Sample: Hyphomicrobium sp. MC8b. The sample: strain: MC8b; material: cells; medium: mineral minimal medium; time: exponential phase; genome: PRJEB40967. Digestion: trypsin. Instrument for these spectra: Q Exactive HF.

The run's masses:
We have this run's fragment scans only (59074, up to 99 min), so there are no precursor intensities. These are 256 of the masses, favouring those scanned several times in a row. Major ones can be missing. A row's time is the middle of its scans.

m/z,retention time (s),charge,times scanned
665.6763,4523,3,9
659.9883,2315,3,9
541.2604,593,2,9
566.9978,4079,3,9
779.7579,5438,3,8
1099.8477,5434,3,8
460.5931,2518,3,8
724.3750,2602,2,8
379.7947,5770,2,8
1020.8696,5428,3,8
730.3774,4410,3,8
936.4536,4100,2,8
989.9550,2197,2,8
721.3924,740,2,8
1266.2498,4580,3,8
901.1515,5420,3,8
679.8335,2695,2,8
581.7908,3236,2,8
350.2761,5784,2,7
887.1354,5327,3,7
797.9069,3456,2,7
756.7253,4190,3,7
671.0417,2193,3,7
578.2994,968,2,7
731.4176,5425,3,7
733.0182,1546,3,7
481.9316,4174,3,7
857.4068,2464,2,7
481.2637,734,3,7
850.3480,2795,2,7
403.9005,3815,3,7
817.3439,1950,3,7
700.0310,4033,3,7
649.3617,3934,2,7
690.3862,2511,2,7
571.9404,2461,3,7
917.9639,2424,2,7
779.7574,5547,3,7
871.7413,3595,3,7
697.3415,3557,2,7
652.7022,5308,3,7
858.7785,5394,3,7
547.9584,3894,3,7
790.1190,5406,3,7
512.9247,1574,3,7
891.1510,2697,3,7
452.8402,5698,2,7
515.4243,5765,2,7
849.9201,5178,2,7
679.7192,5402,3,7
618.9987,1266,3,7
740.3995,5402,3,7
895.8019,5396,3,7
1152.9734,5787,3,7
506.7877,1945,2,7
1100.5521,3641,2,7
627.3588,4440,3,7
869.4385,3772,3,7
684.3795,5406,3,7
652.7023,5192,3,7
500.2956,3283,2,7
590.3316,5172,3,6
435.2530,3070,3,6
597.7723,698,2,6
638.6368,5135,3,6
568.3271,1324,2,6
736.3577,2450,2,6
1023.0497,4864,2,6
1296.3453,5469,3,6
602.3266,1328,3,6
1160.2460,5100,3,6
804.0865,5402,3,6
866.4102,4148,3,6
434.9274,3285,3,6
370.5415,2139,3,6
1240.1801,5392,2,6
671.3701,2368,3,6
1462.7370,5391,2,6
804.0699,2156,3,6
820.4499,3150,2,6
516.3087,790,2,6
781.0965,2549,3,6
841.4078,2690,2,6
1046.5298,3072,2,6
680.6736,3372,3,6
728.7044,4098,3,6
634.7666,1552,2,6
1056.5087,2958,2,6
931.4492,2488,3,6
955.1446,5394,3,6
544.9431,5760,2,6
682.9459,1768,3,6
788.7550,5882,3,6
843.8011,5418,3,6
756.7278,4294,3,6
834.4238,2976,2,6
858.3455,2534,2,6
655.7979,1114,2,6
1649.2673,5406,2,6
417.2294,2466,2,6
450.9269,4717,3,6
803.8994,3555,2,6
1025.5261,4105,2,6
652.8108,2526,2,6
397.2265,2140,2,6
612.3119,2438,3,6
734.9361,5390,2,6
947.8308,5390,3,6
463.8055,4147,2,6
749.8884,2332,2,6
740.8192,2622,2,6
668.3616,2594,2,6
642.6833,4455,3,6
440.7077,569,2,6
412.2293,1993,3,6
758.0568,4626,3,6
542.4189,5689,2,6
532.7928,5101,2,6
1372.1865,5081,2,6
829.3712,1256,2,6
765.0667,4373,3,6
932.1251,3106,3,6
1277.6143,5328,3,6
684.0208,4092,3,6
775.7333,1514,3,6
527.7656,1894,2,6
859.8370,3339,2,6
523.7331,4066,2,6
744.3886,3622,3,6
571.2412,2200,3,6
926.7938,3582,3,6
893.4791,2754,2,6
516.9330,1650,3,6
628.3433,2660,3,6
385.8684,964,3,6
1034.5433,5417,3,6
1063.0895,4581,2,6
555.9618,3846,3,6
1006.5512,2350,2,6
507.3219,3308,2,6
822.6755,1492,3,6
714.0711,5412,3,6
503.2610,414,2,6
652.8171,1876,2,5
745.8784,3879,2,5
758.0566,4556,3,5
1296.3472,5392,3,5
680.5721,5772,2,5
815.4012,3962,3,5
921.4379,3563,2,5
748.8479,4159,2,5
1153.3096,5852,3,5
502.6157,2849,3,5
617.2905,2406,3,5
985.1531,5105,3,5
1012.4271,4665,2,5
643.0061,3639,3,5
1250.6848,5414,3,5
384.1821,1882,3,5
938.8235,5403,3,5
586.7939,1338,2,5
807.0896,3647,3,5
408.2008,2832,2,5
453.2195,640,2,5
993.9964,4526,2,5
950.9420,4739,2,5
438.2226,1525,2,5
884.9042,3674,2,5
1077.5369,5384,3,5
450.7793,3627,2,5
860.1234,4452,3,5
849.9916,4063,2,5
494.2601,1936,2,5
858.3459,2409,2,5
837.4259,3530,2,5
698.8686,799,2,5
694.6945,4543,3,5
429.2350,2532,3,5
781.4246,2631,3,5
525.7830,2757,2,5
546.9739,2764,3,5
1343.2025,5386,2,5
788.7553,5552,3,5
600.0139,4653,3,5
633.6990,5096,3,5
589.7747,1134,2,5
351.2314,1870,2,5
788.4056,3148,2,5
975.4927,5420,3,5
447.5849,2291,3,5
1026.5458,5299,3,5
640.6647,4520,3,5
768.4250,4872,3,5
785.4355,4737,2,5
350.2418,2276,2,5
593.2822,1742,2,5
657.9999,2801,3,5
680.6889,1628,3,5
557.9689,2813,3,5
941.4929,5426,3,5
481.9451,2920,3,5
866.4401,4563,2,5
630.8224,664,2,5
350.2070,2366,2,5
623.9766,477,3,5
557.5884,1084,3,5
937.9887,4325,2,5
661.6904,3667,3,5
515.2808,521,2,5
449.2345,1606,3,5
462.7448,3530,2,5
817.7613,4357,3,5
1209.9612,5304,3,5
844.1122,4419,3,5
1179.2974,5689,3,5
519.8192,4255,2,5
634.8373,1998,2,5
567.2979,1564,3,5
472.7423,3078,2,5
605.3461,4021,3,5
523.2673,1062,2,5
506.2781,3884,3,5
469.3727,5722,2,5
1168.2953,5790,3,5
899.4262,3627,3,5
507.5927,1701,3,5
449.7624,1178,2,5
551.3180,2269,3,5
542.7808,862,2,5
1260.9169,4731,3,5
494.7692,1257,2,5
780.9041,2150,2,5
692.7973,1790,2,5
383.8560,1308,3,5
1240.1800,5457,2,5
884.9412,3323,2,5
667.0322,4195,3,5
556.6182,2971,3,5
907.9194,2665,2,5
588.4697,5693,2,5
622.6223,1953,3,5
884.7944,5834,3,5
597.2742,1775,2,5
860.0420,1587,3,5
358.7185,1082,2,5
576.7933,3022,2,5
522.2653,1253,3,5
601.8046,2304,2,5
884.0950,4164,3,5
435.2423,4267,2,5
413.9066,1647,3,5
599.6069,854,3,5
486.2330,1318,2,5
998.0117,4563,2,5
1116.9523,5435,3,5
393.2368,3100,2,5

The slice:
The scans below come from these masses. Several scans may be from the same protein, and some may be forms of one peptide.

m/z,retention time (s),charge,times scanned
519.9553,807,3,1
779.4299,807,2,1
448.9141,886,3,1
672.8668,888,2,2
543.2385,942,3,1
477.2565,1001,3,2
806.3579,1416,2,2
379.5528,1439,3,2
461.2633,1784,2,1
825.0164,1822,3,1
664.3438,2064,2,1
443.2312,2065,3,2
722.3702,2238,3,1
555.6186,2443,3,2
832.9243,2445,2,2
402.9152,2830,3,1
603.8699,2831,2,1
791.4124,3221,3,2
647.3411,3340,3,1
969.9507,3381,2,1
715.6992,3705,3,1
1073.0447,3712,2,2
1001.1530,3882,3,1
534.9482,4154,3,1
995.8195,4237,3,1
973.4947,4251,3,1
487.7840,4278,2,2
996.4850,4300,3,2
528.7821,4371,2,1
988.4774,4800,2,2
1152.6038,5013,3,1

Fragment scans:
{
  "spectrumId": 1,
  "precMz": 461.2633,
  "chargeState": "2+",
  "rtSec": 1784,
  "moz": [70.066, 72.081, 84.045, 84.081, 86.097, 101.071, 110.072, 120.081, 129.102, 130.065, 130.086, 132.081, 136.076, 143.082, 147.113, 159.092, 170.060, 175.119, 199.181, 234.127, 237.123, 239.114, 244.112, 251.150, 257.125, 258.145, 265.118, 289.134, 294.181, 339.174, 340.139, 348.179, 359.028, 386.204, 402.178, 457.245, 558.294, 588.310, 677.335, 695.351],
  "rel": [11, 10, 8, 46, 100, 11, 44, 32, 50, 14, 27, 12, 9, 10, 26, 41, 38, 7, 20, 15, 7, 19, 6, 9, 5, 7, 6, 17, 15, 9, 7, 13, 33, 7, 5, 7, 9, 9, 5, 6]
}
What each peak is: 147.11 is y1 +K, 294.18 is y2 +F, 457.25 is y3 +Y, 558.29 is y4 +T, 695.35 is y5 +H, 348.18 is y5²⁺, 129.10 is y1-H2O, 130.09 is y1-NH3, 677.34 is y5-H2O, 339.17 is y5-H2O²⁺, 199.18 is a2, 237.12 is int. TY-CO, 239.11 is int. HT, 251.15 is int. LH, 265.12 is int. TY, 402.18 is int. HTY, 84.08 is immonium K-NH3, 86.10 is immonium L/I, 110.07 is immonium H, 120.08 is immonium F, 136.08 is immonium Y
Likeliest peptide: LLHTYFK, probability 99%

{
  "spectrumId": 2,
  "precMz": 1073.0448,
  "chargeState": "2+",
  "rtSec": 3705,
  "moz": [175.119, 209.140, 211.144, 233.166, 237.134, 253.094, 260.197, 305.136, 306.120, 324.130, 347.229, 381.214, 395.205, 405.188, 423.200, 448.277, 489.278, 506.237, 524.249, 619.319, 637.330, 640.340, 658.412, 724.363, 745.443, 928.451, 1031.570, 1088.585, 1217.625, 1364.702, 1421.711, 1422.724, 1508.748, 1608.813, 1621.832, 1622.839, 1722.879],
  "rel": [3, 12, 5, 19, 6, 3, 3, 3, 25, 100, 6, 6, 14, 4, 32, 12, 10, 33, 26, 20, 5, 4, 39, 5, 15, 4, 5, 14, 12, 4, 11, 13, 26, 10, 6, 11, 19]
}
What each peak is: 260.20 is y2 +IK, 347.23 is y3 +S, 448.28 is y4 +T, 658.41 is y6 +PL, 745.44 is y7 +S, 1031.57 is y11, 1088.59 is y12 +G, 1217.63 is y13 +E, 1364.70 is y14 +F, 1421.71 is y15 +G, 1508.75 is y16 +S, 1621.83 is y17 +I, 1722.88 is y18 +T, 324.13 is b3 +ADH, 423.20 is b4 +V, 524.25 is b5 +T, 637.33 is b6 +I, 724.36 is b7 +S, 928.45 is b9 +GF, 306.12 is b3-H2O, 405.19 is b4-H2O, 506.24 is b5-H2O, 619.32 is b6-H2O, 395.21 is a4, 209.14 is int. HV-CO, 211.14 is int. PL, 237.13 is int. HV, 253.09 is int. DH, 1422.72 is y15 iso1
Likeliest peptide: ADHVTISGFEGGTGASPLTSIK, probability 99%

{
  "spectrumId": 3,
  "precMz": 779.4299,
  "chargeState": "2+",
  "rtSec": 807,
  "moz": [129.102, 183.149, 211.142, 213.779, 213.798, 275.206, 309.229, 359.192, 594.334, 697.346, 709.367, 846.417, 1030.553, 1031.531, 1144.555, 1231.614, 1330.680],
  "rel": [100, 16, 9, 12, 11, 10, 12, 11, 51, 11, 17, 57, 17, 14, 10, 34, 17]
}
What each peak is: 594.33 is y5, 709.37 is y6 +D, 846.42 is y7 +H, 1231.61 is y11, 1330.68 is y12 +V, 211.14 is b2-NH3, 309.23 is b3-H2O
Likeliest peptide: KVVSNAIHDAYKGR, probability 90%

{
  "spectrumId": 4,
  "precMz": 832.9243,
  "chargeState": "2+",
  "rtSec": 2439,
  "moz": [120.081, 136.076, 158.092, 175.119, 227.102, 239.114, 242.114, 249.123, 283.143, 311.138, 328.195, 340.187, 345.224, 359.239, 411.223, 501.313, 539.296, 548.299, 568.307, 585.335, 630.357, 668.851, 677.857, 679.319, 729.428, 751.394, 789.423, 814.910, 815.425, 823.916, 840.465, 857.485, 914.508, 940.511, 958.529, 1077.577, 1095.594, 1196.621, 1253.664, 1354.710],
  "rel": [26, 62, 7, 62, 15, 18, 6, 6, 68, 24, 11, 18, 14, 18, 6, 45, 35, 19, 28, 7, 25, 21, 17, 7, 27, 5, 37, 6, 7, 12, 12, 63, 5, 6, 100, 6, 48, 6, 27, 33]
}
What each peak is: 175.12 is y1 +R, 345.22 is y3 +GL, 501.31 is y5 +GV, 630.36 is y6 +E, 729.43 is y7 +V, 857.49 is y8 +Q, 958.53 is y9 +T, 1095.59 is y10 +H, 548.30 is y10²⁺, 1253.66 is y12 +GT, 1354.71 is y13 +T, 677.86 is y13²⁺, 751.39 is y14²⁺ +F, 311.14 is b2 +YF, 158.09 is y1-NH3, 328.20 is y3-NH3, 840.47 is y8-NH3, 940.51 is y9-H2O, 1077.58 is y10-H2O, 539.30 is y10-H2O²⁺, 668.85 is y13-H2O²⁺, 283.14 is a2, 823.92 is prec-H2O²⁺, 239.11 is int. TH, 249.12 is int. FT, 120.08 is immonium F, 136.08 is immonium Y
Likeliest peptide: YFTGTHTQVEGVGLR, probability 99%

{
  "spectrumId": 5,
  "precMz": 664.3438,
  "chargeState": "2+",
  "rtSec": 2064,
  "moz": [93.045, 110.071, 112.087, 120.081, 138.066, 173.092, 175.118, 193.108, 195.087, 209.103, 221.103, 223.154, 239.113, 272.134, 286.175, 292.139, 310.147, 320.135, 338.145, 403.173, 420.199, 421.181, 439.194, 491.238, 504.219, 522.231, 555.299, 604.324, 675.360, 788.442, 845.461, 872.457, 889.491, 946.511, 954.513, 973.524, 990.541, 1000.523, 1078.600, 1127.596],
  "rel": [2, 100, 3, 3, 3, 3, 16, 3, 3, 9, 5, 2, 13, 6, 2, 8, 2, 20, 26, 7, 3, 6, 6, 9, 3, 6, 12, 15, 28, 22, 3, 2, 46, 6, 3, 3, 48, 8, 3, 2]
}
What each peak is: 175.12 is y1 +R, 420.20 is y3 +MN, 491.24 is y4 +A, 604.32 is y5 +I, 675.36 is y6 +A, 788.44 is y7 +L, 889.49 is y8 +T, 990.54 is y9 +T, 1127.60 is y10 +H, 338.15 is b3 +EAH, 439.19 is b4 +T, 272.13 is y2-NH3, 403.17 is y3-NH3, 872.46 is y8-NH3, 555.30 is y10-H2O²⁺, 320.14 is b3-H2O, 421.18 is b4-H2O, 522.23 is b5-H2O, 173.09 is a2, 310.15 is a3, 209.10 is int. AH, 221.10 is int. HT-H2O, 239.11 is int. HT, 286.18 is int. TLA, 110.07 is immonium H, 112.09 is immonium R-NH3
Likeliest peptide: EAHTTLAIAMNR, probability 99%

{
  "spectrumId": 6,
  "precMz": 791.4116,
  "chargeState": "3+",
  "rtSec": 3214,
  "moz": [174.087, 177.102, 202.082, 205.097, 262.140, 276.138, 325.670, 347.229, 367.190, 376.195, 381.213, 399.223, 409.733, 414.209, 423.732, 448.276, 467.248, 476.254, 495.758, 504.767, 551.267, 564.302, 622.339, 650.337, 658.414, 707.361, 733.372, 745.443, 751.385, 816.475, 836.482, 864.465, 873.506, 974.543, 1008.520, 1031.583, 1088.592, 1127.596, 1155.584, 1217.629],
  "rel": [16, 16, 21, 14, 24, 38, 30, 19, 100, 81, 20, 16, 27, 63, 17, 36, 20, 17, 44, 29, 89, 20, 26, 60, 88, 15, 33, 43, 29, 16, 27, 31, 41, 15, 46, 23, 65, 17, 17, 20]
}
Compared with scan 2, the neutral mass is about 227.14 Da heavier. Shared peaks include that scan's y3, y4, y6, y7, y11, y12 and y13. Moved by the same mass: scan 2's b3 to 551.27 (b5 here), b4 to 650.34 (b6 here), b5 to 751.39 (b7 here), b6 to 864.47 (b8 here), b9 to 1155.58 (b11 here).
What each peak is: 347.23 is y3 +SIK, 448.28 is y4 +T, 658.41 is y6 +PL, 745.44 is y7 +S, 816.48 is y8 +A, 873.51 is y9 +G, 974.54 is y10 +T, 1031.58 is y11 +G, 1088.59 is y12 +G, 1217.63 is y13 +E, 414.21 is b4, 551.27 is b5 +H, 276.14 is b5²⁺, 650.34 is b6 +V, 325.67 is b6²⁺, 751.39 is b7 +T, 376.20 is b7²⁺, 864.47 is b8 +I, 476.25 is b9²⁺ +S, 1008.52 is b10 +G, 504.77 is b10²⁺, 1155.58 is b11 +F, 733.37 is b7-H2O, 367.19 is b7-H2O²⁺, 423.73 is b8-H2O²⁺, 467.25 is b9-H2O²⁺, 495.76 is b10-H2O²⁺, 622.34 is a6, 1127.60 is a11, 177.10 is int. GF-CO, 205.10 is int. GF, 399.22 is int. SPLT
Likeliest peptide: ARADHVTISGFEGGTGASPLTSIK, probability 99%

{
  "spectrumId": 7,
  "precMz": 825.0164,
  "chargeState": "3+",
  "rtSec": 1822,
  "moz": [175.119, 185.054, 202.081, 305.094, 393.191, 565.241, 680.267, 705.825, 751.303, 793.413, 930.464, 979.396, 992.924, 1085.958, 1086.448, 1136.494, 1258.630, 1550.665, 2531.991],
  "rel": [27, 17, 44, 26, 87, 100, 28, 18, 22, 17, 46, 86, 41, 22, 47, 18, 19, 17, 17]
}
What each peak is: 175.12 is y1 +R, 393.19 is y3 +SM, 565.24 is y5 +GD, 680.27 is y6 +N[+0.9840], 751.30 is y7 +A, 979.40 is y9 +PM, 705.83 is y12²⁺ +RFK, 992.92 is y18²⁺, 1085.96 is y20²⁺ +GE, 1136.49 is y21²⁺ +T, 202.08 is b2 +SN, 185.05 is b2-NH3
Likeliest peptide: SNTGEGGEESDRFKPMAN[+0.9840]GDSMR, probability 90%

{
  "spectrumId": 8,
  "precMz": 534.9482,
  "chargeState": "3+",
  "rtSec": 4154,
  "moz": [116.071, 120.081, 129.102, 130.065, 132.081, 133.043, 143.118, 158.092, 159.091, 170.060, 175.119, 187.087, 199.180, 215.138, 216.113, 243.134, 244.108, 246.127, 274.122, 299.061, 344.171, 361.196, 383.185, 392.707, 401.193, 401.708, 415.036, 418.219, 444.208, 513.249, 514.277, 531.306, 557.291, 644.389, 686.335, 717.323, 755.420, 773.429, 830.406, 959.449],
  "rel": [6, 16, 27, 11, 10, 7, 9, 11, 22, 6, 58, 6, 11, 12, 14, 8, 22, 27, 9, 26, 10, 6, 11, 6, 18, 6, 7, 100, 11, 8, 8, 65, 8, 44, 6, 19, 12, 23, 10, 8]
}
What each peak is: 175.12 is y1 +R, 361.20 is y2 +W, 418.22 is y3 +G, 531.31 is y4 +I, 644.39 is y5 +L, 773.43 is y6 +E, 274.12 is b2 +C[+57.0215]L, 717.32 is b6, 830.41 is b7 +L, 959.45 is b8 +E, 158.09 is y1-NH3, 344.17 is y2-NH3, 401.19 is y3-NH3, 514.28 is y4-NH3, 755.42 is y6-H2O, 513.25 is b4-H2O, 133.04 is a1, 246.13 is a2, 215.14 is int. LE-CO, 216.11 is int. GW-CO, 243.13 is int. LE, 244.11 is int. GW, 444.21 is int. KEEG, 159.09 is immonium W
Likeliest peptide: C[+57.0215]LKEEGLELIGWR, probability 99%

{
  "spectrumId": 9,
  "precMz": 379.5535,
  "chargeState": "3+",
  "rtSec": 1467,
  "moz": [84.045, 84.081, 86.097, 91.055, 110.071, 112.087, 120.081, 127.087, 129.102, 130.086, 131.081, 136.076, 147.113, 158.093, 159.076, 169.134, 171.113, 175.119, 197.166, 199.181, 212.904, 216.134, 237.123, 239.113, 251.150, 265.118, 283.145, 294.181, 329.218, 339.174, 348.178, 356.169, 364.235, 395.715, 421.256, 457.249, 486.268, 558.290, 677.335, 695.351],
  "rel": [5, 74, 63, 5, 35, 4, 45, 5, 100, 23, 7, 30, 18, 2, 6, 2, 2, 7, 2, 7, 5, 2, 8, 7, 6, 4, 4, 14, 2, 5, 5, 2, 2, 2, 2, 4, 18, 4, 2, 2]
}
Relative to scan 1, this peptide measures about 215.13 Da heavier. Recurring here: that scan's y1, y2, y3, y4, y5 and y5²⁺.
What each peak is: 147.11 is y1 +K, 294.18 is y2 +F, 457.25 is y3 +Y, 558.29 is y4 +T, 695.35 is y5 +H, 348.18 is y5²⁺, 216.13 is b2 +SK, 329.22 is b3 +L, 129.10 is y1-H2O, 130.09 is y1-NH3, 677.34 is y5-H2O, 339.17 is y5-H2O²⁺, 395.72 is y6-H2O²⁺, 237.12 is int. TY-CO, 239.11 is int. HT, 251.15 is int. LH, 265.12 is int. TY, 364.24 is int. LLH, 84.08 is immonium K-NH3, 86.10 is immonium L/I, 110.07 is immonium H, 120.08 is immonium F, 136.08 is immonium Y
Likeliest peptide: SKLLHTYFK, probability 99%

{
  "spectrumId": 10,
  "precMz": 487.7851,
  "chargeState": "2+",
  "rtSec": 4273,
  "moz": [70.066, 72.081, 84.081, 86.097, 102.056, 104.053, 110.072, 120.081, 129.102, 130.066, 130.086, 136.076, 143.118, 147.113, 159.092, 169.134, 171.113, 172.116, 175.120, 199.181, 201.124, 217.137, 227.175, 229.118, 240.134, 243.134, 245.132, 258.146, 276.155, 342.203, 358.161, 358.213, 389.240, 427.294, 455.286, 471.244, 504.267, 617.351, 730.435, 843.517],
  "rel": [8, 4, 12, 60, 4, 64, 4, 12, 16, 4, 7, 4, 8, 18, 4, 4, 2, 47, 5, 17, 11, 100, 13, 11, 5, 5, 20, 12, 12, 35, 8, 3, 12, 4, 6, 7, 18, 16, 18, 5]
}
What each peak is: 147.11 is y1 +K, 276.16 is y2 +E, 389.24 is y3 +L, 504.27 is y4 +D, 617.35 is y5 +I, 730.44 is y6 +L, 843.52 is y7 +L, 245.13 is b2 +ML, 358.21 is b3 +L, 129.10 is y1-H2O, 130.09 is y1-NH3, 258.15 is y2-H2O, 217.14 is a2, 199.18 is int. LL-CO, 201.12 is int. ID-CO, 227.18 is int. LL, 229.12 is int. ID, 243.13 is int. LE, 342.20 is int. LID, 358.16 is int. DLE, 455.29 is int. LLID, 471.24 is int. IDLE, 84.08 is immonium K-NH3, 86.10 is immonium L/I, 102.06 is immonium E, 104.05 is immonium M
Likeliest peptide: MLLIDLEK, probability 99%

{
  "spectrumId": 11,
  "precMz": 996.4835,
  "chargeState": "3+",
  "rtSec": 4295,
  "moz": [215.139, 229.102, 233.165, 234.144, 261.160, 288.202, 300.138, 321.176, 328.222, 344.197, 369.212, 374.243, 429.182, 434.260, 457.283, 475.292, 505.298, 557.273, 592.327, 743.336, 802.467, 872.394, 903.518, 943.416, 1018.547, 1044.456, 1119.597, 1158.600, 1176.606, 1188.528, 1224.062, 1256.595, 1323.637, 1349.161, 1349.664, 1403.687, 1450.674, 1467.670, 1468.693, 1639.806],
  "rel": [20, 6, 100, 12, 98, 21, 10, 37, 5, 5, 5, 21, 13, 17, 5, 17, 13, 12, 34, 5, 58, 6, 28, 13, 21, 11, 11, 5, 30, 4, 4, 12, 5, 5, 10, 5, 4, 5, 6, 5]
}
What each peak is: 234.14 is y2 +SK, 321.18 is y3 +S, 434.26 is y4 +L, 505.30 is y5 +A, 592.33 is y6 +S, 802.47 is y8 +PI, 903.52 is y9 +T, 1018.55 is y10 +D, 1119.60 is y11 +T, 1176.61 is y12 +G, 1323.64 is y13 +M[+15.9949], 1639.81 is y17, 261.16 is b2 +FL, 374.24 is b3 +L, 475.29 is b4 +T, 1158.60 is y12-H2O, 1450.67 is y15-NH3, 457.28 is b4-H2O, 233.17 is a2, 215.14 is int. LT, 229.10 is int. PM, 300.14 is int. PMA, 328.22 is int. LLT, 369.21 is int. PISA, 429.18 is int. PMAE, 557.27 is int. PMAEK
Likeliest peptide: FLLTPMAEKGEEATGSM[+15.9949]GTDTPISALSSK picked at isotope +2, probability 80% or FLLTPM[+15.9949]AEKGEEATGSMGTDTPISALSSK picked at isotope +2, probability 15%

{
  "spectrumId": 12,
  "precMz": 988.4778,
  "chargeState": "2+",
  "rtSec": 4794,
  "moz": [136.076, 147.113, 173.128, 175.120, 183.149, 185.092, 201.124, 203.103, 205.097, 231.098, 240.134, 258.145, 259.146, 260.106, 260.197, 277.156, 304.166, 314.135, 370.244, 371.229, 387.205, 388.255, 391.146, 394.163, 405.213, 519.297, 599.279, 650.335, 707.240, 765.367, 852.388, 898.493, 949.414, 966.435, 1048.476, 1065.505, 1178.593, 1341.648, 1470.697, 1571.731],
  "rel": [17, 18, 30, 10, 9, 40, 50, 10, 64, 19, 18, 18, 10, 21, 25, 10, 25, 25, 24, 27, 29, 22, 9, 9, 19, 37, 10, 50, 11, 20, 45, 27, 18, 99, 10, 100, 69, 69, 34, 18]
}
What each peak is: 147.11 is y1 +K, 260.20 is y2 +I, 388.26 is y3 +Q, 519.30 is y4 +M, 650.34 is y5 +M, 765.37 is y6 +D, 852.39 is y7 +S, 966.44 is y8 +N, 1065.51 is y9 +V, 1178.59 is y10 +L, 1341.65 is y11 +Y, 1470.70 is y12 +E, 1571.73 is y13 +T, 205.10 is b2 +FG, 304.17 is b3 +V, 405.21 is b4 +T, 370.24 is y3-H2O, 371.23 is y3-NH3, 949.41 is y8-NH3, 1048.48 is y9-NH3, 387.21 is b4-H2O, 173.13 is int. VT-CO, 185.09 is int. TT-H2O, 201.12 is int. VT, 203.10 is int. TT, 231.10 is int. TE, 240.13 is int. GVT-H2O, 258.15 is int. GVT, 260.11 is int. MQ, 277.16 is int. YL, 391.15 is int. MMQ, 394.16 is int. TEY, 136.08 is immonium Y
Likeliest peptide: FGVTTEYLVNSDMMQIK, probability 99%

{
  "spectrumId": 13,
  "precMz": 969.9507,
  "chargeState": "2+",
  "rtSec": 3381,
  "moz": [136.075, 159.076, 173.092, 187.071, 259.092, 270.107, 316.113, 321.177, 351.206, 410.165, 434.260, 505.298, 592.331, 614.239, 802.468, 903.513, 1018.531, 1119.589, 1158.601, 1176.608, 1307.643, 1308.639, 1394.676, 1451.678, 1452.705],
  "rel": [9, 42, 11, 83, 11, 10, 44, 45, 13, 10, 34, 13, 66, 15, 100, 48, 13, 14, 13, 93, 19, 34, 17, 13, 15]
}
What each peak is: 321.18 is y3 +SSK, 434.26 is y4 +L, 505.30 is y5 +A, 592.33 is y6 +S, 802.47 is y8 +PI, 903.51 is y9 +T, 1018.53 is y10 +D, 1119.59 is y11 +T, 1176.61 is y12 +G, 1307.64 is y13 +M, 1394.68 is y14 +S, 187.07 is b2 +GE, 316.11 is b3 +E, 1158.60 is y12-H2O, 614.24 is b7-H2O, 159.08 is a2, 173.09 is int. AT, 259.09 is int. EE
Likeliest peptide: GEEATGSMGTDTPISALSSK, probability 99%

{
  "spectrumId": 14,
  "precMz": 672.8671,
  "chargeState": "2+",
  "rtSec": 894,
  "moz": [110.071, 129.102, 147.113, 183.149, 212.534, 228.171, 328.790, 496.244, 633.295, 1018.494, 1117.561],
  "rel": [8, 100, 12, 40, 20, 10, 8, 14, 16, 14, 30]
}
Against scan 3, this peptide measures about 213.13 Da lighter. Shifted by that mass: that scan's y6 to 496.24 (y4 here), y7 to 633.30 (y5 here), y11 to 1018.49 (y9 here), y12 to 1117.56 (y10 here).
What each peak is: 147.11 is y1 +K, 496.24 is y4 +DAY, 633.30 is y5 +H, 1018.49 is y9, 1117.56 is y10 +V, 228.17 is b2 +KV, 129.10 is y1-H2O, 110.07 is immonium H
Likeliest peptide: KVVSNAIHDAYK, probability 90%

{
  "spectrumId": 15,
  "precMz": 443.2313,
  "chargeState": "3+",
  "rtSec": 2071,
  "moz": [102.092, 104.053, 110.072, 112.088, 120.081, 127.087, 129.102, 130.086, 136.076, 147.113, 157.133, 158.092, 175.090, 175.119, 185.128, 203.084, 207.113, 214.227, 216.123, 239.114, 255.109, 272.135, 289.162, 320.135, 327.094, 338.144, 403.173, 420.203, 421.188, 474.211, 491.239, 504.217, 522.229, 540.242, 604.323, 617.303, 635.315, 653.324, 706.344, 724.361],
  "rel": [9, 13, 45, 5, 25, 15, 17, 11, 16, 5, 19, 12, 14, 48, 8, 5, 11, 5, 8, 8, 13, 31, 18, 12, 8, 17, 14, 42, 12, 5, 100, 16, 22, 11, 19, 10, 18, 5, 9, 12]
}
Same neutral mass as scan 5, at another charge and at about the same time. Recurring here: that scan's b3, y1, y3, y4 and y5.
What each peak is: 175.12 is y1 +R, 289.16 is y2 +N, 420.20 is y3 +M, 491.24 is y4 +A, 604.32 is y5 +I, 338.14 is b3 +EAH, 540.24 is b5 +TT, 653.32 is b6 +L, 724.36 is b7 +A, 158.09 is y1-NH3, 272.14 is y2-NH3, 403.17 is y3-NH3, 474.21 is y4-NH3, 320.14 is b3-H2O, 522.23 is b5-H2O, 635.32 is b6-H2O, 706.34 is b7-H2O, 157.13 is int. LA-CO, 175.09 is int. AM-CO, 185.13 is int. LA, 203.08 is int. AM, 239.11 is int. HT, 104.05 is immonium M, 110.07 is immonium H, 112.09 is immonium R-NH3
Likeliest peptide: EAHTTLAIAMNR, probability 99%

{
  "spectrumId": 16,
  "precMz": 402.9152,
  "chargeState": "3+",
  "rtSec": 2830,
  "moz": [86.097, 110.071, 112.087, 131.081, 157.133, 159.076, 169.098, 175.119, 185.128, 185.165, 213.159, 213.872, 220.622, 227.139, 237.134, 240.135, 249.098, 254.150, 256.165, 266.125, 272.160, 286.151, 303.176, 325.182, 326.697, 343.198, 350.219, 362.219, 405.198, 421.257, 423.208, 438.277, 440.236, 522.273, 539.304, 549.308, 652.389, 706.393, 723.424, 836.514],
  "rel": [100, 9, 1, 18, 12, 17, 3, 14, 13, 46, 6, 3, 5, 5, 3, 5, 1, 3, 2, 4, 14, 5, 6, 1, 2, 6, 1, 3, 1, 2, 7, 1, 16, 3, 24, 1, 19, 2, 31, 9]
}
What each peak is: 175.12 is y1 +R, 303.18 is y2 +Q, 440.24 is y3 +H, 220.62 is y3²⁺, 539.30 is y4 +V, 652.39 is y5 +L, 326.70 is y5²⁺, 723.42 is y6 +A, 362.22 is y6²⁺, 836.51 is y7 +L, 213.16 is b2 +LV, 286.15 is y2-NH3, 423.21 is y3-NH3, 522.27 is y4-NH3, 706.39 is y6-NH3, 185.17 is a2, 131.08 is int. SA-CO, 157.13 is int. AL-CO, 159.08 is int. SA, 185.13 is int. AL, 237.13 is int. VH, 254.15 is int. SAL-H2O, 256.17 is int. ALA, 266.13 is int. HQ, 272.16 is int. SAL, 343.20 is int. SALA, 350.22 is int. LVH, 421.26 is int. ALVH, 86.10 is immonium L/I, 110.07 is immonium H, 112.09 is immonium R-NH3
Likeliest peptide: LVSALALVHQR, probability 99%

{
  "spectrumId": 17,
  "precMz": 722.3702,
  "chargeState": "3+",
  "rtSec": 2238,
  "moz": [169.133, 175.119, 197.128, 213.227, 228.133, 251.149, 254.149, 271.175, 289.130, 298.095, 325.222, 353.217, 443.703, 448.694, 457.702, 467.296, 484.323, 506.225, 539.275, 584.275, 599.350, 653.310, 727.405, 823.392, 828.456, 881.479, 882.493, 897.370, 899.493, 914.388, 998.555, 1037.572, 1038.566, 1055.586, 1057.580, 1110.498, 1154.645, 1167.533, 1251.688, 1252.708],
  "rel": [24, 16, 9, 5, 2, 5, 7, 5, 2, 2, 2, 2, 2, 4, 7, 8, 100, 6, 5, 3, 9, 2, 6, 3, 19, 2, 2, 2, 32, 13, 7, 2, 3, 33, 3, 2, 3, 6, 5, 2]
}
What each peak is: 175.12 is y1 +R, 484.32 is y4 +PVL, 599.35 is y5 +D, 727.41 is y6 +Q, 828.46 is y7 +T, 899.49 is y8 +A, 998.56 is y9 +V, 1055.59 is y10 +G, 1154.65 is y11 +V, 1251.69 is y12 +P, 289.13 is b2 +KC[+57.0215], 539.28 is b4 +HL, 653.31 is b5 +N, 914.39 is b7 +TC[+57.0215], 457.70 is b7²⁺, 506.23 is b8²⁺ +P, 1110.50 is b9 +V, 1167.53 is b10 +G, 584.28 is b10²⁺, 271.18 is y2-NH3, 467.30 is y4-NH3, 881.48 is y8-H2O, 1037.57 is y10-H2O, 1038.57 is y10-NH3, 897.37 is b7-NH3, 448.69 is b7-H2O²⁺, 169.13 is int. PV-CO, 197.13 is int. PV, 228.13 is int. LN, 251.15 is int. HL, 254.15 is int. PVG, 298.10 is int. C[+57.0215]H, 353.22 is int. PVGV
Likeliest peptide: KC[+57.0215]HLNTC[+57.0215]PVGVATQDPVLR, probability 99%

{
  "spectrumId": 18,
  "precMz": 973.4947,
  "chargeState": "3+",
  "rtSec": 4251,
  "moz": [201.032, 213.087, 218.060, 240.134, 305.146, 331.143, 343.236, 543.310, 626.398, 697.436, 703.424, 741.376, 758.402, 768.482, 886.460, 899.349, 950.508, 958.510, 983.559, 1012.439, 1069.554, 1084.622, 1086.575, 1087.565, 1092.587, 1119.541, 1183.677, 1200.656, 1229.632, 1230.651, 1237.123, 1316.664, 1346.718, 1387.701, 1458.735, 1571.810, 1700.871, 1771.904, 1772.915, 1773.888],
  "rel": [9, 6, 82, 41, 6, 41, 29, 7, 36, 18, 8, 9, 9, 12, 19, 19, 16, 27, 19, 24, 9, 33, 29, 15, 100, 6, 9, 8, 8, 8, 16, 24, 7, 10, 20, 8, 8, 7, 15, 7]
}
What each peak is: 703.42 is y5, 1092.59 is y8 +PYE, 1229.63 is y9 +H, 1316.66 is y10 +S, 1387.70 is y11 +A, 1571.81 is y13 +IA, 1700.87 is y14 +E, 1771.90 is y15 +A, 886.46 is y15²⁺, 950.51 is y16²⁺ +K, 1237.12 is y21²⁺, 218.06 is b2 +GC[+57.0215], 331.14 is b3 +I, 1458.74 is b13, 1772.92 is y15 iso1
Likeliest peptide: GC[+57.0215]IISDEELKAEIAASHPYETWLKR picked at isotope +2, probability 99%

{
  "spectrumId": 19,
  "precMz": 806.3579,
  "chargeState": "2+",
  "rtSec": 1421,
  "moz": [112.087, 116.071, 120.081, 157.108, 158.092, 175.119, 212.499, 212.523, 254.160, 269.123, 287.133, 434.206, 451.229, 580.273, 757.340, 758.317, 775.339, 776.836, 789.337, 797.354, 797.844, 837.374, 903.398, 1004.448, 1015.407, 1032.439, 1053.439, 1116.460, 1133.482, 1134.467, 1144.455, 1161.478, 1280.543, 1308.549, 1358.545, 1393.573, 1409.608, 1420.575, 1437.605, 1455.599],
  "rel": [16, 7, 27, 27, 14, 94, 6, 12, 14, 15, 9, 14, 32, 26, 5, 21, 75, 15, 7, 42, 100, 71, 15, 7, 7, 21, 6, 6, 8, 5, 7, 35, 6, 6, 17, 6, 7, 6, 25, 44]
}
What each peak is: 175.12 is y1 +R, 451.23 is y3 +FE, 580.27 is y4 +E, 837.37 is y6 +QE, 1053.44 is y8 +TD, 1358.55 is y11 +ASM[+15.9949], 1455.60 is y12 +P, 254.16 is b2 +RP, 775.34 is b7, 903.40 is b8 +Q, 1032.44 is b9 +E, 1161.48 is b10 +E, 1308.55 is b11 +F, 1437.61 is b12 +E, 157.11 is y1-H2O, 158.09 is y1-NH3, 287.13 is y2-NH3, 434.21 is y3-NH3, 757.34 is b7-H2O, 758.32 is b7-NH3, 1015.41 is b9-NH3, 1144.46 is b10-NH3, 1420.58 is b12-NH3, 1004.45 is a9, 1133.48 is a10, 797.35 is prec-H2O²⁺, 797.84 is prec-NH3²⁺, 112.09 is immonium R-NH3, 120.08 is immonium F
Likeliest peptide: RPASM[+15.9949]TDQEEFER, probability 99%

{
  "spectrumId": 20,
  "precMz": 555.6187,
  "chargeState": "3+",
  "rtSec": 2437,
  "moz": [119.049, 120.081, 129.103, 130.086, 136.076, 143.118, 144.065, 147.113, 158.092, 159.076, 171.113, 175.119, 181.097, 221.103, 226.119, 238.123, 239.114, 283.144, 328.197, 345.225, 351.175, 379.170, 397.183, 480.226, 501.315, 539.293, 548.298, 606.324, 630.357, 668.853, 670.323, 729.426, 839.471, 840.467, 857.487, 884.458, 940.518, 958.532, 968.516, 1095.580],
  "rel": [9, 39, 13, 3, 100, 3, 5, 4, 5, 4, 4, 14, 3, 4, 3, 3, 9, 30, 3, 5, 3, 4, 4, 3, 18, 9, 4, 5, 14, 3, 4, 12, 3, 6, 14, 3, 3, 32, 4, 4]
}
Same neutral mass as scan 4, at another charge and at about the same time. The peaks in common include scan 4's y1, y3, y5, y6, y7, y8, y9 and y10²⁺.
What each peak is: 175.12 is y1 +R, 345.23 is y3 +GL, 501.32 is y5 +GV, 630.36 is y6 +E, 729.43 is y7 +V, 857.49 is y8 +Q, 958.53 is y9 +T, 548.30 is y10²⁺ +H, 158.09 is y1-NH3, 328.20 is y3-NH3, 839.47 is y8-H2O, 940.52 is y9-H2O, 539.29 is y10-H2O²⁺, 668.85 is y13-H2O²⁺, 283.14 is a2, 143.12 is int. GL-CO, 159.08 is int. TG, 171.11 is int. GL, 221.10 is int. TH-H2O, 239.11 is int. TH, 397.18 is int. TGTH, 120.08 is immonium F, 136.08 is immonium Y
Likeliest peptide: YFTGTHTQVEGVGLR, probability 99%

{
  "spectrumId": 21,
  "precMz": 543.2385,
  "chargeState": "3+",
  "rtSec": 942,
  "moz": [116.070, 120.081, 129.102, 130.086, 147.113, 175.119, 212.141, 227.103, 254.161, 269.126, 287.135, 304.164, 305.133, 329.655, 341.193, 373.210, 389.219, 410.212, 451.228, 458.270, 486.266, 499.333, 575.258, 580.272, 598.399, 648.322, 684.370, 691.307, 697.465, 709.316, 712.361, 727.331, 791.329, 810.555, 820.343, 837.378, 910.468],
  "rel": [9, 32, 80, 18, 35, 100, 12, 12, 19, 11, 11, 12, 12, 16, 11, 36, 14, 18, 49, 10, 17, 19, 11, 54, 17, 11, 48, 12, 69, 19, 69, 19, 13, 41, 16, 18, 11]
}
Compared with scan 19, this peptide measures about 15.99 Da heavier. Shared peaks include that scan's y1, y3, y4 and y6. Shifted by that mass: scan 19's b7 to 791.33.
What each peak is: 175.12 is y1 +R, 304.16 is y2 +E, 451.23 is y3 +F, 580.27 is y4 +E, 709.32 is y5 +E, 837.38 is y6 +Q, 341.19 is b3 +RP[+15.9949]A, 575.26 is b5 +SM[+15.9949], 791.33 is b7 +TD, 287.14 is y2-NH3, 691.31 is y5-H2O, 820.34 is y6-NH3, 410.21 is b4-H2O, 329.66 is b6-H2O²⁺, 120.08 is immonium F
Likeliest peptide: RP[+15.9949]ASM[+15.9949]TDQEEFER, probability 65%

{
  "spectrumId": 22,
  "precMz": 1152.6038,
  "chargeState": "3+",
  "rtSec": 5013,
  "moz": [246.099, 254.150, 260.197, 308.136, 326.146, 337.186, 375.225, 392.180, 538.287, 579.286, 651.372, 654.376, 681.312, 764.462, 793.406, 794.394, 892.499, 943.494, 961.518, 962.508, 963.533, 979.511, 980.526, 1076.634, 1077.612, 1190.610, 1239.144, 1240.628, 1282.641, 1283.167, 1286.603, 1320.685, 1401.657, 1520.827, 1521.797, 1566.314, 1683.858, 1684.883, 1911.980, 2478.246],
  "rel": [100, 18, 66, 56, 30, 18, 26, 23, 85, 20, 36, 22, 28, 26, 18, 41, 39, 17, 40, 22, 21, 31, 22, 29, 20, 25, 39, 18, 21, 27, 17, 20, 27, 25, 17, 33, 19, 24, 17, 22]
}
What each peak is: 260.20 is y2 +LK, 375.23 is y3 +D, 538.29 is y4 +Y, 651.37 is y5 +I, 764.46 is y6 +L, 963.53 is y8 +AQ, 1076.63 is y9 +L, 1320.69 is y11 +ED, 1520.83 is y13 +SI, 1683.86 is y14 +Y, 1911.98 is y16 +DI, 1190.61 is y20²⁺, 1239.14 is y21²⁺ +P, 326.15 is b3 +HST, 579.29 is b6 +PGV, 793.41 is b8 +TL, 892.50 is b9 +V, 979.51 is b10 +S, 1282.64 is b24²⁺, 308.14 is b3-H2O, 961.52 is b10-H2O, 254.15 is int. PGV, 392.18 is int. DIY, 681.31 is int. PPPHHD
Likeliest peptide: HSTPGVTLVSPPPHHDIYSIEDLAQLIYDLK, probability 99%

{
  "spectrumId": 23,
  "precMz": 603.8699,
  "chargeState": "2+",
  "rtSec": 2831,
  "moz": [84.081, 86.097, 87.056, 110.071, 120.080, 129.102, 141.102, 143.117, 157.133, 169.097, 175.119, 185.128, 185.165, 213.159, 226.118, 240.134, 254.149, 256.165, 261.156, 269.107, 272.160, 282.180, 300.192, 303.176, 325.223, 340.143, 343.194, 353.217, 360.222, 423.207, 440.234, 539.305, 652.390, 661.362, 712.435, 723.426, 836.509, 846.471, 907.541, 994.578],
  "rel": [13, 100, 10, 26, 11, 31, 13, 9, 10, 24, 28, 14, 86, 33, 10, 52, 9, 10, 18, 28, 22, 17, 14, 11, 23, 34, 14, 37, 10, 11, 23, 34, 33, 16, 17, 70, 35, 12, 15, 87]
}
The same neutral mass as scan 16, in a different charge state and at about the same time. Recurring here: scan 16's b2, y1, y2, y3, y4, y5, y6 and y7.
What each peak is: 175.12 is y1 +R, 303.18 is y2 +Q, 440.23 is y3 +H, 539.31 is y4 +V, 652.39 is y5 +L, 723.43 is y6 +A, 836.51 is y7 +L, 907.54 is y8 +A, 994.58 is y9 +S, 213.16 is b2 +LV, 300.19 is b3 +S, 423.21 is y3-NH3, 282.18 is b3-H2O, 353.22 is b4-H2O, 185.17 is a2, 157.13 is int. AL-CO, 185.13 is int. AL, 254.15 is int. SAL-H2O, 256.17 is int. ALA, 272.16 is int. SAL, 86.10 is immonium L/I, 110.07 is immonium H
Likeliest peptide: LVSALALVHQR, probability 99%

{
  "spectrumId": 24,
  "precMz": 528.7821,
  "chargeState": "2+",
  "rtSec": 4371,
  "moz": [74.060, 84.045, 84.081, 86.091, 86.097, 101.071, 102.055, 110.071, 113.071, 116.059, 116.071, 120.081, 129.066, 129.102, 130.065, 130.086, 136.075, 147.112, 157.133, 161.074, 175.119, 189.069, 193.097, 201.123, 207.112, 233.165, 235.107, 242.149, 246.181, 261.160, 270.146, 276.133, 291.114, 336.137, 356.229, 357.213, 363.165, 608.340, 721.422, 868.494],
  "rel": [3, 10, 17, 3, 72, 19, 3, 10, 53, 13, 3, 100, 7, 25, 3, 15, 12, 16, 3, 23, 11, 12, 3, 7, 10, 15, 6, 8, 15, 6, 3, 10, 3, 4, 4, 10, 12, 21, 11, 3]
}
What each peak is: 147.11 is y1 +K, 246.18 is y2 +V, 261.16 is y4²⁺ +FQ, 608.34 is y5 +S, 721.42 is y6 +L, 868.49 is y7 +F, 189.07 is b2 +GM, 336.14 is b3 +F, 129.10 is y1-H2O, 130.09 is y1-NH3, 356.23 is y3-H2O, 357.21 is y3-NH3, 161.07 is a2, 201.12 is int. LS, 207.11 is int. SF-CO, 235.11 is int. SF, 276.13 is int. FQ, 363.17 is int. SFQ, 84.05 is immonium Q-NH3, 84.08 is immonium K-NH3, 86.10 is immonium L/I, 101.07 is immonium Q, 120.08 is immonium F
Likeliest peptide: GMFLSFQVK, probability 99%

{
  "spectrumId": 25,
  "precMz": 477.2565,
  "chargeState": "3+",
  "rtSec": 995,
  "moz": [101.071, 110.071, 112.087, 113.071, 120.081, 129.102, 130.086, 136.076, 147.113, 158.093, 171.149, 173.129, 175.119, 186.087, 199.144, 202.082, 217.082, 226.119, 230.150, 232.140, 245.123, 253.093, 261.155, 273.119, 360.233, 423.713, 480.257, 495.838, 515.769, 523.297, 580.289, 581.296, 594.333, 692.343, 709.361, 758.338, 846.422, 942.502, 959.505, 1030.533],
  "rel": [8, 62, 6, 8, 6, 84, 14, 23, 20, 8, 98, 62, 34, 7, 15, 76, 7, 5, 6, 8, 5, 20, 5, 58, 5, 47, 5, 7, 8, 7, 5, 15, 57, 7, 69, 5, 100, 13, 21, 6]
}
Relative to scan 3, this peptide measures about 128.10 Da lighter. Recurring here: scan 3's y5, y6 and y7.
What each peak is: 175.12 is y1 +R, 232.14 is y2 +G, 360.23 is y3 +K, 523.30 is y4 +Y, 594.33 is y5 +A, 709.36 is y6 +D, 846.42 is y7 +H, 423.71 is y7²⁺, 959.51 is y8 +I, 480.26 is y8²⁺, 1030.53 is y9 +A, 515.77 is y9²⁺, 199.14 is b2 +VV, 158.09 is y1-NH3, 692.34 is y6-NH3, 171.15 is a2, 186.09 is int. NA, 202.08 is int. SN, 253.09 is int. HD, 273.12 is int. SNA, 110.07 is immonium H, 112.09 is immonium R-NH3, 136.08 is immonium Y
Likeliest peptide: VVSNAIHDAYKGR, probability 99%

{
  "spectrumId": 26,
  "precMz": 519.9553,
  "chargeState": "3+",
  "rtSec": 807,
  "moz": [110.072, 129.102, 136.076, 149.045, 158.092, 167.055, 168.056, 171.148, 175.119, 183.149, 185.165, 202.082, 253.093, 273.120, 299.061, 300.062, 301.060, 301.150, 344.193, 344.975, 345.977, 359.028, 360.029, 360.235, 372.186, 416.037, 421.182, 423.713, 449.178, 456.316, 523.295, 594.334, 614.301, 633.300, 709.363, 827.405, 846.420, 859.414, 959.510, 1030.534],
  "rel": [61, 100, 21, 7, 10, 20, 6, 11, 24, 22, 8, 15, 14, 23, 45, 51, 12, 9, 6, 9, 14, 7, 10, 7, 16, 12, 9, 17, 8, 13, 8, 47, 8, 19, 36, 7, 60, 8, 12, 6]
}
Same neutral mass as scan 3, in a different charge state and at about the same time. Recurring here: scan 3's y5, y6 and y7.
What each peak is: 175.12 is y1 +R, 360.24 is y3 +KG, 523.30 is y4 +Y, 594.33 is y5 +A, 709.36 is y6 +D, 846.42 is y7 +H, 423.71 is y7²⁺, 959.51 is y8 +I, 1030.53 is y9 +A, 158.09 is y1-NH3, 273.12 is int. SNA, 301.15 is int. VSN, 372.19 is int. VSNA, 110.07 is immonium H, 136.08 is immonium Y
Likeliest peptide: KVVSNAIHDAYKGR, probability 99%

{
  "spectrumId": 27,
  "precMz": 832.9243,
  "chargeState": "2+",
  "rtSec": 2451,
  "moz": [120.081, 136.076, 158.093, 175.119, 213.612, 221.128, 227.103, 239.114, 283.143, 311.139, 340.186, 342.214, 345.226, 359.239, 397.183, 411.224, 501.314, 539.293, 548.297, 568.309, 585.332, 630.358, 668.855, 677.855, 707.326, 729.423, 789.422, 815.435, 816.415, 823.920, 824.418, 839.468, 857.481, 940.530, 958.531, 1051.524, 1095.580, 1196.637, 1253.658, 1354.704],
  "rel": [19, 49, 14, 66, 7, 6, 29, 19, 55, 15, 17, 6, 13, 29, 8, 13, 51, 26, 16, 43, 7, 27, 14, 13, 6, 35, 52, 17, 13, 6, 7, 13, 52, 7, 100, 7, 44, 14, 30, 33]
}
The same precursor as scan 4 and at about the same time. Shared peaks include scan 4's y7, y8, y9, y10, y10²⁺, y12, y13 and y13²⁺.
What each peak is: 175.12 is y1 +R, 345.23 is y3 +GL, 501.31 is y5 +GV, 630.36 is y6 +E, 729.42 is y7 +V, 857.48 is y8 +Q, 958.53 is y9 +T, 1095.58 is y10 +H, 548.30 is y10²⁺, 1196.64 is y11 +T, 1253.66 is y12 +G, 1354.70 is y13 +T, 677.86 is y13²⁺, 311.14 is b2 +YF, 158.09 is y1-NH3, 839.47 is y8-H2O, 940.53 is y9-H2O, 539.29 is y10-H2O²⁺, 668.86 is y13-H2O²⁺, 283.14 is a2, 823.92 is prec-H2O²⁺, 824.42 is prec-NH3²⁺, 239.11 is int. TH, 397.18 is int. TGTH, 120.08 is immonium F, 136.08 is immonium Y
Likeliest peptide: YFTGTHTQVEGVGLR, probability 99%

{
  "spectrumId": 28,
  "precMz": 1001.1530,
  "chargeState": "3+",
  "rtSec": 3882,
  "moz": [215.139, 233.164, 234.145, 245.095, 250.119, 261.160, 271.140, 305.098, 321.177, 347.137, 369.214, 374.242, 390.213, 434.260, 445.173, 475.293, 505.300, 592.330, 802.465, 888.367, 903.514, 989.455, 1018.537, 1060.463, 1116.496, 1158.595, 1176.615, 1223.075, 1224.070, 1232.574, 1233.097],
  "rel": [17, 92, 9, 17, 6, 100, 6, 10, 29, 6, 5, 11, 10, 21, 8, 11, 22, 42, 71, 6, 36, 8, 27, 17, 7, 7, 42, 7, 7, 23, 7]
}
Relative to scan 13, this peptide measures about 1062.55 Da heavier. Recurring here: that scan's y3, y4, y5, y6, y8, y9, y10 and y12.
What each peak is: 234.15 is y2 +SK, 321.18 is y3 +S, 434.26 is y4 +L, 505.30 is y5 +A, 592.33 is y6 +S, 802.47 is y8 +PI, 903.51 is y9 +T, 1018.54 is y10 +D, 1176.62 is y12 +GT, 261.16 is b2 +FL, 374.24 is b3 +L, 475.29 is b4 +T, 1158.60 is y12-H2O, 233.16 is a2, 215.14 is int. LT, 245.10 is int. PM[+15.9949], 369.21 is int. PISA, 445.17 is int. PM[+15.9949]AE
Likeliest peptide: FLLTPM[+15.9949]AEKGEEATGSM[+15.9949]GTDTPISALSSK, probability 90%

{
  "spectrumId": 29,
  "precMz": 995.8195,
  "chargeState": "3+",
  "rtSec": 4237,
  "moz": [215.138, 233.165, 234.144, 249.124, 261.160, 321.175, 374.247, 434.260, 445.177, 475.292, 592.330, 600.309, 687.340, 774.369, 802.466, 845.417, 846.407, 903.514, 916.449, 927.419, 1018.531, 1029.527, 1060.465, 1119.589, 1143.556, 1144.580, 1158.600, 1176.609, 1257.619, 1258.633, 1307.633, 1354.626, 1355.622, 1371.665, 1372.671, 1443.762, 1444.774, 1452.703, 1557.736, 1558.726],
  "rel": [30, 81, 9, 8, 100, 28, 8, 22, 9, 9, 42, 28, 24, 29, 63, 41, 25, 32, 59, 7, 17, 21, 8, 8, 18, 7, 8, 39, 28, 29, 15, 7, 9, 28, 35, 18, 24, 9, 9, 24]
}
Compared with scan 28, this peptide measures about 16.00 Da lighter. Shared peaks include scan 28's y2, y3, y4, y6, y8, y9, y10 and y12.
What each peak is: 234.14 is y2 +SK, 321.18 is y3 +S, 434.26 is y4 +L, 592.33 is y6 +SA, 802.47 is y8 +PI, 903.51 is y9 +T, 1018.53 is y10 +D, 1119.59 is y11 +T, 1176.61 is y12 +G, 261.16 is b2 +FL, 374.25 is b3 +L, 475.29 is b4 +T, 1158.60 is y12-H2O, 1354.63 is y27-NH3²⁺, 233.17 is a2, 215.14 is int. LT, 445.18 is int. PM[+15.9949]AE
Likeliest peptide: FLLTPM[+15.9949]AEKGEEATGSMGTDTPISALSSK, probability 85% or FLLTPMAEKGEEATGSM[+15.9949]GTDTPISALSSK, probability 5%

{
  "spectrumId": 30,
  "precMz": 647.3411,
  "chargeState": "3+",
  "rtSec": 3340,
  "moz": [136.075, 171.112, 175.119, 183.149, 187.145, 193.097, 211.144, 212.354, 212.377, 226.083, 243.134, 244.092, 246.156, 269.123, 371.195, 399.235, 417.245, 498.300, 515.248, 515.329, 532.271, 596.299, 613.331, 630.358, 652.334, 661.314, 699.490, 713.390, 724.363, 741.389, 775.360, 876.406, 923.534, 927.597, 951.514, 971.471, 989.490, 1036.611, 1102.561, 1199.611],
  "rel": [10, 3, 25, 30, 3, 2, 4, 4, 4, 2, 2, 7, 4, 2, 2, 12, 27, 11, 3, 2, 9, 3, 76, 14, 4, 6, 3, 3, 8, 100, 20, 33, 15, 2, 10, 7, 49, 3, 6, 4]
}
What each peak is: 175.12 is y1 +R, 417.25 is y3 +LE, 532.27 is y4 +D, 661.31 is y5 +E, 775.36 is y6 +N, 876.41 is y7 +T, 989.49 is y8 +L, 399.24 is b3 +RLE, 498.30 is b4 +V, 613.33 is b5 +D, 741.39 is b6 +Q, 371.20 is b6²⁺, 515.25 is y4-NH3, 971.47 is y8-H2O, 596.30 is b5-NH3, 724.36 is b6-NH3, 713.39 is a6, 183.15 is int. PI-CO, 211.14 is int. PI, 243.13 is int. LE, 244.09 is int. DQ
Likeliest peptide: RLEVDQPILTNEDLER, probability 99%

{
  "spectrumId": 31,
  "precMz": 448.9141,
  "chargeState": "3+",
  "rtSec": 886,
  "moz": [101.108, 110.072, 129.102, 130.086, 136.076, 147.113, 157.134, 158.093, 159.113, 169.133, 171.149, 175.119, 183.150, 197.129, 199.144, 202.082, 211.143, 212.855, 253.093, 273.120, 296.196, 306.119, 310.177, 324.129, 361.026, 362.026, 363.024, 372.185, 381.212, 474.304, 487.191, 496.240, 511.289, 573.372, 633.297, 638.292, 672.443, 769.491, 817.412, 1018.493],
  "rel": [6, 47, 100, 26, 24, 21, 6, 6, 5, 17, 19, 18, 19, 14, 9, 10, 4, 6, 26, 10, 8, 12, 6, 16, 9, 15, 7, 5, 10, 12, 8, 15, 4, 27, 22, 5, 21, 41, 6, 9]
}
The same neutral mass as scan 14, in a different charge state and at about the same time. The peaks in common include that scan's y1, y4, y5 and y9.
What each peak is: 147.11 is y1 +K, 310.18 is y2 +Y, 381.21 is y3 +A, 496.24 is y4 +D, 633.30 is y5 +H, 817.41 is y7 +AI, 1018.49 is y9 +SN, 129.10 is y1-H2O, 130.09 is y1-NH3, 211.14 is b2-NH3, 511.29 is b5-NH3, 101.11 is a1, 273.12 is int. SNA, 324.13 is int. HDA, 372.19 is int. VSNA, 487.19 is int. HDAY, 110.07 is immonium H, 136.08 is immonium Y
Likeliest peptide: KVVSNAIHDAYK, probability 99%
Probable co-eluting peptide: KPVVVVTR [z=2] - 175.12 is y1, 474.30 is y4, 573.37 is y5, 672.44 is y6, 769.49 is y7

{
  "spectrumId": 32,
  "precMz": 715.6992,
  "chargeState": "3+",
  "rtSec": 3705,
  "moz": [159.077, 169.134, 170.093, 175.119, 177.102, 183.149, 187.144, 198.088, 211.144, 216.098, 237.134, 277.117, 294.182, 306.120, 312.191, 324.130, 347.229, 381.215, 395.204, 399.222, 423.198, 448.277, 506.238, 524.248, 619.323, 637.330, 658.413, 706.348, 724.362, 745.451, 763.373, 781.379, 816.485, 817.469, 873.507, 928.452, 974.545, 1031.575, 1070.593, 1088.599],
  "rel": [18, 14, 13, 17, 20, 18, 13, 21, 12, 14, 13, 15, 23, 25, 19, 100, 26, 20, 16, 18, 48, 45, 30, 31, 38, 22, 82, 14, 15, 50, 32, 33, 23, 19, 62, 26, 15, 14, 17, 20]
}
Same neutral mass as scan 2, in a different charge state and at about the same time. Recurring here: that scan's b7, b9, y3, y4, y6, y7, y11 and y12.
What each peak is: 347.23 is y3 +SIK, 448.28 is y4 +T, 658.41 is y6 +PL, 745.45 is y7 +S, 816.49 is y8 +A, 873.51 is y9 +G, 974.55 is y10 +T, 1031.58 is y11 +G, 1088.60 is y12 +G, 324.13 is b3 +ADH, 423.20 is b4 +V, 524.25 is b5 +T, 637.33 is b6 +I, 724.36 is b7 +S, 781.38 is b8 +G, 928.45 is b9 +F, 1070.59 is y12-H2O, 306.12 is b3-H2O, 506.24 is b5-H2O, 619.32 is b6-H2O, 706.35 is b7-H2O, 763.37 is b8-H2O, 159.08 is a2, 395.20 is a4, 183.15 is int. PL-CO, 198.09 is int. GGT-H2O, 211.14 is int. PL, 216.10 is int. GGT, 237.13 is int. HV, 277.12 is int. FE, 294.18 is int. PLT-H2O, 312.19 is int. PLT, 399.22 is int. SPLT
Likeliest peptide: ADHVTISGFEGGTGASPLTSIK, probability 99%

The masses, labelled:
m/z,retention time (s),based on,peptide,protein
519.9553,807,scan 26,KVVSNAIHDAYKGR,Glutamate synthase [NADPH] large chain (A0A1I7MWJ5)
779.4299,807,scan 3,KVVSNAIHDAYKGR,Glutamate synthase [NADPH] large chain (A0A1I7MWJ5)
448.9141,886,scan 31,KVVSNAIHDAYK,Glutamate synthase [NADPH] large chain (A0A1I7MWJ5)
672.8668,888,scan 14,KVVSNAIHDAYK,Glutamate synthase [NADPH] large chain (A0A1I7MWJ5)
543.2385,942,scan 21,RP[+15.9949]ASM[+15.9949]TDQEEFER (uncertain),"Glutamate synthase [NADPH] large chain (A0A1I7MWJ5), if the peptide is right"
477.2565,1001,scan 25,VVSNAIHDAYKGR,Glutamate synthase [NADPH] large chain (A0A1I7MWJ5)
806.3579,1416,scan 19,RPASM[+15.9949]TDQEEFER,Glutamate synthase [NADPH] large chain (A0A1I7MWJ5)
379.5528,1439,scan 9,SKLLHTYFK,Glutamate synthase [NADPH] large chain (A0A1I7MWJ5)
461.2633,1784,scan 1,LLHTYFK,Glutamate synthase [NADPH] large chain (A0A1I7MWJ5)
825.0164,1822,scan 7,SNTGEGGEESDRFKPMAN[+0.9840]GDSMR,Glutamate synthase [NADPH] large chain (A0A1I7MWJ5)
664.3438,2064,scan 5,EAHTTLAIAMNR,Glutamate synthase [NADPH] large chain (A0A1I7MWJ5)
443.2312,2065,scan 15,EAHTTLAIAMNR,Glutamate synthase [NADPH] large chain (A0A1I7MWJ5)
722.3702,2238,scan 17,KC[+57.0215]HLNTC[+57.0215]PVGVATQDPVLR,Glutamate synthase [NADPH] large chain (A0A1I7MWJ5)
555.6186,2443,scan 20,YFTGTHTQVEGVGLR,Glutamate synthase [NADPH] large chain (A0A1I7MWJ5)
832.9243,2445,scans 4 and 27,YFTGTHTQVEGVGLR,Glutamate synthase [NADPH] large chain (A0A1I7MWJ5)
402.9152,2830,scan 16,LVSALALVHQR,Glutamate synthase [NADPH] large chain (A0A1I7MWJ5)
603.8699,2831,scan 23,LVSALALVHQR,Glutamate synthase [NADPH] large chain (A0A1I7MWJ5)
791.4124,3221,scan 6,ARADHVTISGFEGGTGASPLTSIK,Glutamate synthase [NADPH] large chain (A0A1I7MWJ5)
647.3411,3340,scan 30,RLEVDQPILTNEDLER,a variant or close relative of Glutamate synthase [NADPH] large chain (A0A1I7MWJ5)
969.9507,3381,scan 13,GEEATGSMGTDTPISALSSK,Glutamate synthase [NADPH] large chain (A0A1I7MWJ5)
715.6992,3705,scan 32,ADHVTISGFEGGTGASPLTSIK,Glutamate synthase [NADPH] large chain (A0A1I7MWJ5)
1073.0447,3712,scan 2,ADHVTISGFEGGTGASPLTSIK,Glutamate synthase [NADPH] large chain (A0A1I7MWJ5)
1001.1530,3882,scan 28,FLLTPM[+15.9949]AEKGEEATGSM[+15.9949]GTDTPISALSSK,Glutamate synthase [NADPH] large chain (A0A1I7MWJ5)
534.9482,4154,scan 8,C[+57.0215]LKEEGLELIGWR,Glutamate synthase [NADPH] large chain (A0A1I7MWJ5)
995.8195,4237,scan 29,FLLTPM[+15.9949]AEKGEEATGSMGTDTPISALSSK (site uncertain),Glutamate synthase [NADPH] large chain (A0A1I7MWJ5)
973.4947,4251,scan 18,GC[+57.0215]IISDEELKAEIAASHPYETWLKR picked at isotope +2,Glutamate synthase [NADPH] large chain (A0A1I7MWJ5)
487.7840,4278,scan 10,MLLIDLEK,Glutamate synthase [NADPH] large chain (A0A1I7MWJ5)
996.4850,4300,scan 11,FLLTPMAEKGEEATGSM[+15.9949]GTDTPISALSSK picked at isotope +2 (site uncertain),Glutamate synthase [NADPH] large chain (A0A1I7MWJ5)
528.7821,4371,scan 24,GMFLSFQVK,Glutamate synthase [NADPH] large chain (A0A1I7MWJ5)
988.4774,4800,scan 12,FGVTTEYLVNSDMMQIK,a variant or close relative of Glutamate synthase [NADPH] large chain (A0A1I7MWJ5)
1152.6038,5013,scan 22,HSTPGVTLVSPPPHHDIYSIEDLAQLIYDLK,Glutamate synthase [NADPH] large chain (A0A1I7MWJ5)

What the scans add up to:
- Scans 1, 2, 3, 4, 5, 6, 7, 8, 9, 10, 11, 12, 13, 14, 15, 16, 17, 18, 19, 20, 22, 23, 24, 25, 26, 27, 28, 29, 30, 31 and 32: 22 peptides of Glutamate synthase [NADPH] large chain (SAMN04488557_0569, A0A1I7MWJ5, Hyphomicrobium facile) or of its close relatives. Scan 21 may belong here too.